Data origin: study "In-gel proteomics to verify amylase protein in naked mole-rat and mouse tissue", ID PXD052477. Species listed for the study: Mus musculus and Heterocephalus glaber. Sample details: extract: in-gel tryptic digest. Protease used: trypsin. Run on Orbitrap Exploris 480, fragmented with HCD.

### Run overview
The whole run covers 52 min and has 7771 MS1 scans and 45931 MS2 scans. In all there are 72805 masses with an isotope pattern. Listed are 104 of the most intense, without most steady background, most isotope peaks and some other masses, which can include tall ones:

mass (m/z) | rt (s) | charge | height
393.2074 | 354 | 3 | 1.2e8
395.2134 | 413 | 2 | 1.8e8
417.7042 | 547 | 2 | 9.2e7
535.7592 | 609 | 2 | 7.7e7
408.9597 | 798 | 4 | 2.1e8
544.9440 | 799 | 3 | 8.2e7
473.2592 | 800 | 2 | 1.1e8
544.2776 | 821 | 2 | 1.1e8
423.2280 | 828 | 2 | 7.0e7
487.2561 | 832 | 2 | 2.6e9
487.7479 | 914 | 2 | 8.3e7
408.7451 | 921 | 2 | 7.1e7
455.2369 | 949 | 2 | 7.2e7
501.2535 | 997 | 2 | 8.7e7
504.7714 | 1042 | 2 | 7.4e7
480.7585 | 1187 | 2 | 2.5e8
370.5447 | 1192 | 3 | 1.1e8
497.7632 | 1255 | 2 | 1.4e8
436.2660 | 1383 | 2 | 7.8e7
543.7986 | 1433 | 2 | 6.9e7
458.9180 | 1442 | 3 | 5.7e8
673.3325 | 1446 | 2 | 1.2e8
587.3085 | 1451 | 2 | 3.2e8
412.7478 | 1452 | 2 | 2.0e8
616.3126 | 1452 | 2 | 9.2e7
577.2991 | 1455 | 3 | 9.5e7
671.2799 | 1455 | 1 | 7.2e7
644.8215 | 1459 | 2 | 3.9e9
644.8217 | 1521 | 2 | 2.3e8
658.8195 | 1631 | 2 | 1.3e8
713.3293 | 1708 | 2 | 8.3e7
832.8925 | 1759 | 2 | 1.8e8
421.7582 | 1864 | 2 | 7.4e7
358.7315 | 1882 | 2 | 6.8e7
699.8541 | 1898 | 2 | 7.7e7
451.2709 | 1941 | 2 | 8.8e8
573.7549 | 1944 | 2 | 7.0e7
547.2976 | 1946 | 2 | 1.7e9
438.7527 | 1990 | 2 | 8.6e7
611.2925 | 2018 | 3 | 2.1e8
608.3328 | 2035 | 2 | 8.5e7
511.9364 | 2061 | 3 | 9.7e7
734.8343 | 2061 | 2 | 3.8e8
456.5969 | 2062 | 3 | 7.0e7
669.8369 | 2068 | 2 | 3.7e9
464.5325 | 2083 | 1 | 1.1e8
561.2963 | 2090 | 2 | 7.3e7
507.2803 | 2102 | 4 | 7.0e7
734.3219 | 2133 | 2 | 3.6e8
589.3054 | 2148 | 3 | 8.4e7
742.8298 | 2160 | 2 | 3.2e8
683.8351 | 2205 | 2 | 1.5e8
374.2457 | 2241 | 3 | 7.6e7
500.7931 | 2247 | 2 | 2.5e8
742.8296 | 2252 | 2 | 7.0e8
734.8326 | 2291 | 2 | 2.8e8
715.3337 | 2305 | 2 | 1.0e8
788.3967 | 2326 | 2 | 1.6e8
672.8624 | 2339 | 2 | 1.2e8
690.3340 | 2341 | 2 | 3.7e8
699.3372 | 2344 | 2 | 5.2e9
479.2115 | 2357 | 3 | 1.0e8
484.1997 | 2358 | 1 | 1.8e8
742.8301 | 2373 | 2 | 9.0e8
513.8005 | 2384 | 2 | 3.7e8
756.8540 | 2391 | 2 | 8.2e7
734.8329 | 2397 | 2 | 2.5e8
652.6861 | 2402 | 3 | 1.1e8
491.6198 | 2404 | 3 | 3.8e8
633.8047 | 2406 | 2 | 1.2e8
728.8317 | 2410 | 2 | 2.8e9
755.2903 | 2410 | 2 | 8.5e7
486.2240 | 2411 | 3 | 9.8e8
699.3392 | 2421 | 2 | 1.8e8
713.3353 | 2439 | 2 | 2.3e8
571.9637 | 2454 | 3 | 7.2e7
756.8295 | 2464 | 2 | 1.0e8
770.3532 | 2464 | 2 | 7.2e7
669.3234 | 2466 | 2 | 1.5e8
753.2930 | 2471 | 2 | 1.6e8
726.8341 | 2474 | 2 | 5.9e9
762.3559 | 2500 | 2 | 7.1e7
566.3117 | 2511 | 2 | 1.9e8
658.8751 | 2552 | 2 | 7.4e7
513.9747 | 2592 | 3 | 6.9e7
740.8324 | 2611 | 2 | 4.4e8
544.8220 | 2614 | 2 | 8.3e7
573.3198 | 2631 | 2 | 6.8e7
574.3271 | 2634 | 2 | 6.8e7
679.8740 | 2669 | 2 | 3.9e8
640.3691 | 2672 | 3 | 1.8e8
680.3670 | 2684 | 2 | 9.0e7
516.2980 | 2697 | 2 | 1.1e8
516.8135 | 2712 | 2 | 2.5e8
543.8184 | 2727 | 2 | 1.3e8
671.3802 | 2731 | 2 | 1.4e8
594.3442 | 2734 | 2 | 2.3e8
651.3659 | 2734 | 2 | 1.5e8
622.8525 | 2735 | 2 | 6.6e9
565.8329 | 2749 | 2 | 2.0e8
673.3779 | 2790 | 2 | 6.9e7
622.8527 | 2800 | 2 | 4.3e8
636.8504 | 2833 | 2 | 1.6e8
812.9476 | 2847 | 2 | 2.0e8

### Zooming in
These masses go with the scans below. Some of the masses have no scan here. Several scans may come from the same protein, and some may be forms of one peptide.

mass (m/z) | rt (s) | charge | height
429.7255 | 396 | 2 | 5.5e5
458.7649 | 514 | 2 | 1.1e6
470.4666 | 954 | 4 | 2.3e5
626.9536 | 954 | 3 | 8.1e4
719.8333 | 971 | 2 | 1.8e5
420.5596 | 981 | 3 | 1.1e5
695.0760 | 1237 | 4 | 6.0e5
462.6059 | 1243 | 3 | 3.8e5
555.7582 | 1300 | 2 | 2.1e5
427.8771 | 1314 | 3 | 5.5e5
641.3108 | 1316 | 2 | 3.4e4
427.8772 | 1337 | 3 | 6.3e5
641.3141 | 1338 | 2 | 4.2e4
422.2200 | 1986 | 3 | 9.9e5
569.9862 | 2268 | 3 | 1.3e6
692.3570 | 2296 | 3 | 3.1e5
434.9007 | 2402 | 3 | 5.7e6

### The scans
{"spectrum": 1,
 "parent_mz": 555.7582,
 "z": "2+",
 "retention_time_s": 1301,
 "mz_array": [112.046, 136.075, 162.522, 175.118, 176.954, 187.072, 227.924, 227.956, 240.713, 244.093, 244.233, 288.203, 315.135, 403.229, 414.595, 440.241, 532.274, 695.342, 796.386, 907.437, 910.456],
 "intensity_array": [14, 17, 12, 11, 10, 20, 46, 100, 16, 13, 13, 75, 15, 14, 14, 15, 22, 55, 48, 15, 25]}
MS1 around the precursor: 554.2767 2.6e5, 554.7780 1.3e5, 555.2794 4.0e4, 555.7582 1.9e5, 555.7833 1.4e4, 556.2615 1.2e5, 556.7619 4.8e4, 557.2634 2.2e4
Candidate sequences: {"ADQTYEDIR": "99%"}
Protein: Coronin (Coro6, A0AAX6PPP4, Heterocephalus glaber)
Annotated peaks: 288.203 (y2); 695.342 (y5); 796.386 (y6); 532.274 (y4); 187.072 (b2); 136.075 (imm. Y); 315.135 (b3); 403.229 (y3); 244.093 (DQ internal); 175.118 (y1)

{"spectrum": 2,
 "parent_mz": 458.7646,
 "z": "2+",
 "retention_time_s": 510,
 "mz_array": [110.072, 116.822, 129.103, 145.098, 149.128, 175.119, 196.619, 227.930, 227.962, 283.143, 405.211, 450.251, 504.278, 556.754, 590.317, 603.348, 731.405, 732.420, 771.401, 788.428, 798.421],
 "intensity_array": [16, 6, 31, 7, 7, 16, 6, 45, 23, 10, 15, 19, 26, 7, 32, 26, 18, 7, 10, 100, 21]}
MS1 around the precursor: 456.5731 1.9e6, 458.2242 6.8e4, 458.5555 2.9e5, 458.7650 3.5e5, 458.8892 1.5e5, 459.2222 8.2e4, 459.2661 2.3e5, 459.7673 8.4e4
Candidate sequences: {"KGQVVTER": "99%"}
Protein: Coronin (Coro6, A0AAX6PPP4, Heterocephalus glaber)
Annotated peaks: 788.428 (y7); 504.278 (y4); 603.348 (y5); 450.251 (prec-NH3++); 731.405 (y6); 175.119 (y1); 405.211 (y3); 771.401 (y7-NH3)

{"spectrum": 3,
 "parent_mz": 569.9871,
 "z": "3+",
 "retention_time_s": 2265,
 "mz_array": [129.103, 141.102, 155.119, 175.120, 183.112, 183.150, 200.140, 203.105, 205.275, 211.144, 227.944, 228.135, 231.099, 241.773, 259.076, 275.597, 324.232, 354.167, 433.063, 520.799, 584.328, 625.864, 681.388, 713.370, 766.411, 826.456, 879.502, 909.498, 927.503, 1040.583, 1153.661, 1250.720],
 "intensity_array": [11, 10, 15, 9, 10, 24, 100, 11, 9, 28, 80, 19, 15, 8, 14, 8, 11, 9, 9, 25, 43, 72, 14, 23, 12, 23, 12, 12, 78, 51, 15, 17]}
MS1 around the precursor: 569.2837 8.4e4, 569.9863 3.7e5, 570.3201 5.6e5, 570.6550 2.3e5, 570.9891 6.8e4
Candidate sequences: {"NITEPIITLEGHSKR": "99%"}
Protein: Coronin (Coro6, A0AAX6PPP4, Heterocephalus glaber)
Annotated peaks: 200.140 (a2); 927.503 (y8); 625.864 (y11++); 1040.583 (y9); 584.328 (y5); 211.144 (PI internal); 520.799 (y9++); 183.150 (PI-CO internal); 826.456 (y7); 713.370 (y6); 228.135 (b2); 1250.720 (y11); 231.099 (TE internal); 1153.661 (y10); 681.388 (y12-H2O++); 909.498 (y8-H2O); 203.105 (TE-CO internal); 324.232 (PII internal); 175.120 (y1)

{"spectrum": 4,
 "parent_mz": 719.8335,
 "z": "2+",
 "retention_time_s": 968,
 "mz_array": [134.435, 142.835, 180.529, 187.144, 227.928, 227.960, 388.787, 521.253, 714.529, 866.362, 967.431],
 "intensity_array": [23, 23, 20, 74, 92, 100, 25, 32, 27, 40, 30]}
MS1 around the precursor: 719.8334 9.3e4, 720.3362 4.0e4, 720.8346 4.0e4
Candidate sequences: {"TLEGATSEEGTESK": "60%"}
Protein: peptidylprolyl isomerase (GW7_00642, G5BEW8, Heterocephalus glaber), if the peptide is right
Annotated peaks: 187.144 (a2); 866.362 (y8); 521.253 (y5); 967.431 (y9)

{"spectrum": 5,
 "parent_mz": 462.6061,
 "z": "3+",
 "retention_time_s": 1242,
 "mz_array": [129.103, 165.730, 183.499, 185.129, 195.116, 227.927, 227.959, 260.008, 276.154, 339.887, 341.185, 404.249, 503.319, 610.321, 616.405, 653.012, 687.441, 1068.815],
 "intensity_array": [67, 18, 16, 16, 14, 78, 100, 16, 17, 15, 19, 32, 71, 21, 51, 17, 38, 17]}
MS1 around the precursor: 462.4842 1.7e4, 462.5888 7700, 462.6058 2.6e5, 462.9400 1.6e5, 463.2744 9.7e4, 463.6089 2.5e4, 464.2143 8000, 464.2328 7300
Candidate sequences: {"EKLEQAAIVKEK": "90%"}
Protein: peptidylprolyl isomerase (GW7_00642, G5BEW8, Heterocephalus glaber)
Annotated peaks: 503.319 (y4); 129.103 (y1-H2O); 616.405 (y5); 687.441 (y6); 404.249 (y3); 610.321 (b5-H2O); 341.185 (b6-H2O++); 276.154 (y2)

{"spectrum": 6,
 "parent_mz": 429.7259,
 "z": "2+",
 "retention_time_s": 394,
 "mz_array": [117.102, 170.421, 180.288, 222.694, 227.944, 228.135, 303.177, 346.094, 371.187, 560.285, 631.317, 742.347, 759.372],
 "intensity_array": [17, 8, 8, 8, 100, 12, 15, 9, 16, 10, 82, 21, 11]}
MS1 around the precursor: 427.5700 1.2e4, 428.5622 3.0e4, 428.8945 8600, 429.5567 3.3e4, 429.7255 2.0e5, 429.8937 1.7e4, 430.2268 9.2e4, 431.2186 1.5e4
Candidate sequences: {"VQAQEQR": "99%"}
Protein: Coronin (Coro6, A0AAX6PPP4, Heterocephalus glaber)
Annotated peaks: 631.317 (y5); 742.347 (y6-NH3); 371.187 (y6-H2O++); 303.177 (y2); 228.135 (b2); 759.372 (y6); 560.285 (y4)

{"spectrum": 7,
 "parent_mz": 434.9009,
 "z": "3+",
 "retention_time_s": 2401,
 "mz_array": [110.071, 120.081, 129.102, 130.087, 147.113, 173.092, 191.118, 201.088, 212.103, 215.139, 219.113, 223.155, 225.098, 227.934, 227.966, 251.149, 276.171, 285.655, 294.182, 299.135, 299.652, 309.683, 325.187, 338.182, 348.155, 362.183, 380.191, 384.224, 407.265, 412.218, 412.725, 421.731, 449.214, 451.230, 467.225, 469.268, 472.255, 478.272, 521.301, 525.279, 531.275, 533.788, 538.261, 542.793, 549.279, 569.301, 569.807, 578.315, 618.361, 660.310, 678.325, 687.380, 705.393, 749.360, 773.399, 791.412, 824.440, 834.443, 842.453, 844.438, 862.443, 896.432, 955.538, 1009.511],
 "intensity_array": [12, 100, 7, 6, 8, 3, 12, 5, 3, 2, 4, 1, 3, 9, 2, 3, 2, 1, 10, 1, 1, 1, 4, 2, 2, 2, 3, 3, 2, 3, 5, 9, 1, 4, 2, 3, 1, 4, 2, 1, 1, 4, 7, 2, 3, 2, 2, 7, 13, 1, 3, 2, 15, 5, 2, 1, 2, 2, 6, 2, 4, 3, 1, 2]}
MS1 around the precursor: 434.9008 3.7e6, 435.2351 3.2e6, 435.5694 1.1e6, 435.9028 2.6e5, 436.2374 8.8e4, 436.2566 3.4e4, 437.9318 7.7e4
Candidate sequences: {"FAELHSPNIFK": "99%"}
Protein: Cytosolic non-specific dipeptidase (CNDP2, A0A0P6J1L6, Heterocephalus glaber)
Annotated peaks: 120.081 (imm. F); 705.393 (y6); 618.361 (y5); 110.071 (imm. H); 191.118 (a2); 294.182 (y2); 421.731 (y7++); 147.113 (y1); 578.315 (y10++); 129.102 (y1-H2O); 130.087 (y1-NH3); 842.453 (y7); 412.725 (y7-H2O++); 201.088 (AE internal); 478.272 (y8++); 451.230 (AELH internal); 219.113 (b2); 533.788 (y9-H2O++); 325.187 (PNI internal); 380.191 (ELH internal); 251.149 (LH internal); 225.098 (HS internal); 212.103 (PN internal); 173.092 (AE-CO internal); 412.218 (SPNI internal); 469.268 (y8-H2O++); 896.432 (b8); 407.265 (y3); 542.793 (y9++); 467.225 (ELHS internal); 569.807 (y10-H2O++ 13C); 824.440 (y7-H2O); 569.301 (y10-H2O++); 338.182 (LHS internal); 362.183 (ELH-H2O internal); 1009.511 (b9); 348.155 (b3); 687.380 (y6-H2O); 276.171 (y2-H2O); 309.683 (y5++); 299.652 (b5++); 223.155 (LH-CO internal); 472.255 (PNIF internal); 299.135 (SPN internal); 955.538 (y8)

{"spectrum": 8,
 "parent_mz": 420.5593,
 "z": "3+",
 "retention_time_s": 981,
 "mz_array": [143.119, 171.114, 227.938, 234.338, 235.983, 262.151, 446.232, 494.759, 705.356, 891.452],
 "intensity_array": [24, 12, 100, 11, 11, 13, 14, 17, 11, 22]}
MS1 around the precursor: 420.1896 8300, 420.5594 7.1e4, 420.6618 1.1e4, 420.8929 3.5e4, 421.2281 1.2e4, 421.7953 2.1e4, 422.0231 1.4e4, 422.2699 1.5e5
Candidate sequences: {"AVTPSVEAKDSR": "90%"}
Protein: Ataxin-2 (Atxn2, A0AAX6SSJ8, Heterocephalus glaber)
Annotated peaks: 143.119 (a2); 891.452 (y8); 494.759 (y9++); 446.232 (y8++); 262.151 (y2); 171.114 (b2); 705.356 (y6)

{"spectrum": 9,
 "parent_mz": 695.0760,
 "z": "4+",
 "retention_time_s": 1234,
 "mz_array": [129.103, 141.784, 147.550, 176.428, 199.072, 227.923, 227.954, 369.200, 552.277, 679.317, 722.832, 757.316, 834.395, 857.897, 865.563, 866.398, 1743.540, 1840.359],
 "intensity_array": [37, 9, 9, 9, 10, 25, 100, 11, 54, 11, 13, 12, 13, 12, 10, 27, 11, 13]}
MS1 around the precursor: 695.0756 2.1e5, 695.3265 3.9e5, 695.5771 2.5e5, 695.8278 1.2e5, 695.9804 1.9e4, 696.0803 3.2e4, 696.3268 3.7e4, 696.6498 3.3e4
Candidate sequences: {"KTLEGATSEEGTESKTM[Oxidation]EDGKPEGHL": "60%"}
Protein: peptidylprolyl isomerase (GW7_00642, G5BEW8, Heterocephalus glaber), if the peptide is right
Annotated peaks: 552.277 (y5); 866.398 (y16++); 722.832 (y13++); 834.395 (y8-H2O); 857.897 (y16-NH3++); 679.317 (y12++); 369.200 (y7++)

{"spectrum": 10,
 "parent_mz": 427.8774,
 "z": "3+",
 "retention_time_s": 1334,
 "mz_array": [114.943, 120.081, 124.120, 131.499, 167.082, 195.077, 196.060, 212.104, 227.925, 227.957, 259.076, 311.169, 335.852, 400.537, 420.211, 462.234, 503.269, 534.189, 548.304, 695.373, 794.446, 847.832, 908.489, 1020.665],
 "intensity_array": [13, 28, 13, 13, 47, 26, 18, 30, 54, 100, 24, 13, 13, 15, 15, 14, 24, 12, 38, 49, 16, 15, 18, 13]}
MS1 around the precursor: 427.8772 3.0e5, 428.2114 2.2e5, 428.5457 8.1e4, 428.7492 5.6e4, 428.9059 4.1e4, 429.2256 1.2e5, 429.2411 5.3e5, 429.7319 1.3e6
Candidate sequences: {"EM[Oxidation]PNVFGKESK": "99%"}
Protein: EH domain-containing protein 1 (Ehd1, Q9WVK4, Mus musculus)
Annotated peaks: 695.373 (y6); 548.304 (y5); 120.081 (imm. F); 259.076 (b2-H2O); 503.269 (y9++); 908.489 (y8); 794.446 (y7); 462.234 (FGKE internal); 335.852 (y9+++); 311.169 (PNV internal)

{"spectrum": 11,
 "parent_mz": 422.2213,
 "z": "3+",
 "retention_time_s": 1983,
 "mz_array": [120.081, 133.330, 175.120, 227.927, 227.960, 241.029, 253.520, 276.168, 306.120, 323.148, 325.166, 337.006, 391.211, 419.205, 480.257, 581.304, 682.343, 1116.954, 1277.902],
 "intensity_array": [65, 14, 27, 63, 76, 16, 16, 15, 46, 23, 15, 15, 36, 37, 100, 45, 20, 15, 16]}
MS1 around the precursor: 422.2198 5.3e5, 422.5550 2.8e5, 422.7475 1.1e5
Candidate sequences: {"QGHIFTTGFTR": "95%"}
Protein: Coronin (Coro6, A0AAX6PPP4, Heterocephalus glaber)
Annotated peaks: 480.257 (y4); 120.081 (imm. F); 306.120 (b3-NH3); 581.304 (y5); 419.205 (b4-NH3); 175.120 (y1); 323.148 (b3); 682.343 (y6); 276.168 (y2)

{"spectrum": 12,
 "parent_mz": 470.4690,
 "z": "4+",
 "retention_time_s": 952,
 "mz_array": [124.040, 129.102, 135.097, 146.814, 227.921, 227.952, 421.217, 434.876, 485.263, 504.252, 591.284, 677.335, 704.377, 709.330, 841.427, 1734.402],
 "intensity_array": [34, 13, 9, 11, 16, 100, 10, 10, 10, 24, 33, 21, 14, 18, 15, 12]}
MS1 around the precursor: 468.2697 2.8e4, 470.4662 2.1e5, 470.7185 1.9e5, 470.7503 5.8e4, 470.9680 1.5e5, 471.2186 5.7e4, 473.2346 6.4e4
Candidate sequences: {"GM[Oxidation]GSLDAM[Oxidation]DKHLSSQNR": "90%"}
Protein: Inosine-5'-monophosphate dehydrogenase 2 (Impdh2, P24547, Mus musculus)
Annotated peaks: 591.284 (y5); 504.252 (y4); 709.330 (y12++); 841.427 (y7); 704.377 (y6); 421.217 (y7++); 434.876 (y11+++); 485.263 (y8++)

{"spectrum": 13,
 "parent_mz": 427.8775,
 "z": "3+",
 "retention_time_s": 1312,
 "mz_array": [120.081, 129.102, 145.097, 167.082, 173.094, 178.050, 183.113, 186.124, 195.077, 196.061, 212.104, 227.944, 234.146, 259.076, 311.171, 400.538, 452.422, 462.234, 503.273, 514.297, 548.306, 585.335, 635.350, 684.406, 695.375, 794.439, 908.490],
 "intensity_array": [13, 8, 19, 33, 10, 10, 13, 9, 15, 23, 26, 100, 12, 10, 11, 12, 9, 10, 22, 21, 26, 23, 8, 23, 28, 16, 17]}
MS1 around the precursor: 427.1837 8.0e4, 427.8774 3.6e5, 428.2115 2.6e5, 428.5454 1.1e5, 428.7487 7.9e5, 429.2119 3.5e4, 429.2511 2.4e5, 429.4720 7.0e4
Same precursor as scan 10 and at about the same time. Recurring here: scan 10's y5, y6, y7, y8 and y9++.
Candidate sequences: {"EM[Oxidation]PNVFGKESK": "99%"}
Protein: EH domain-containing protein 1 (Ehd1, Q9WVK4, Mus musculus)
Annotated peaks: 695.375 (y6); 548.306 (y5); 503.273 (y9++); 908.490 (y8); 794.439 (y7); 120.081 (imm. F); 234.146 (y2); 311.171 (PNV internal); 173.094 (y3-H2O++); 259.076 (b2-H2O); 462.234 (FGKE internal); 129.102 (y1-H2O)

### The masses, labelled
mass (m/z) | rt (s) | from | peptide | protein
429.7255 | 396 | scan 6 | VQAQEQR | Coro6
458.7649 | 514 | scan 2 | KGQVVTER | Coro6
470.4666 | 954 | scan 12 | GM[Oxidation]GSLDAM[Oxidation]DKHLSSQNR | Impdh2
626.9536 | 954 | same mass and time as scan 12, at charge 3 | GM[Oxidation]GSLDAM[Oxidation]DKHLSSQNR | Impdh2
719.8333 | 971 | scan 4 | TLEGATSEEGTESK (uncertain) | peptidylprolyl isomerase (G5BEW8), if the peptide is right
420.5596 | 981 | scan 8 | AVTPSVEAKDSR | Atxn2
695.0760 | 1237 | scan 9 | KTLEGATSEEGTESKTM[Oxidation]EDGKPEGHL (uncertain) | peptidylprolyl isomerase (G5BEW8), if the peptide is right
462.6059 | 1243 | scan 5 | EKLEQAAIVKEK | peptidylprolyl isomerase (G5BEW8)
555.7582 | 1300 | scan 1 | ADQTYEDIR | Coro6
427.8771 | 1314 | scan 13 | EM[Oxidation]PNVFGKESK | Ehd1
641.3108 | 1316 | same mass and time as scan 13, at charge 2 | EM[Oxidation]PNVFGKESK | Ehd1
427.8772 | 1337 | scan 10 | EM[Oxidation]PNVFGKESK | Ehd1
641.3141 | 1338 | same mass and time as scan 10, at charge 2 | EM[Oxidation]PNVFGKESK | Ehd1
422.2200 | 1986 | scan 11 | QGHIFTTGFTR | Coro6
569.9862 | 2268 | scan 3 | NITEPIITLEGHSKR | Coro6
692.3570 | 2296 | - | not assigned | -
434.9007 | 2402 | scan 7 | FAELHSPNIFK | CNDP2

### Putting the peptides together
- Scans 1, 2, 3, 6 and 11: 5 peptides of Coronin (Coro6, A0AAX6PPP4, Heterocephalus glaber). These scans cover residues 21-29, 119-133, 206-213, 270-280 and 490-496 of its 512 residues.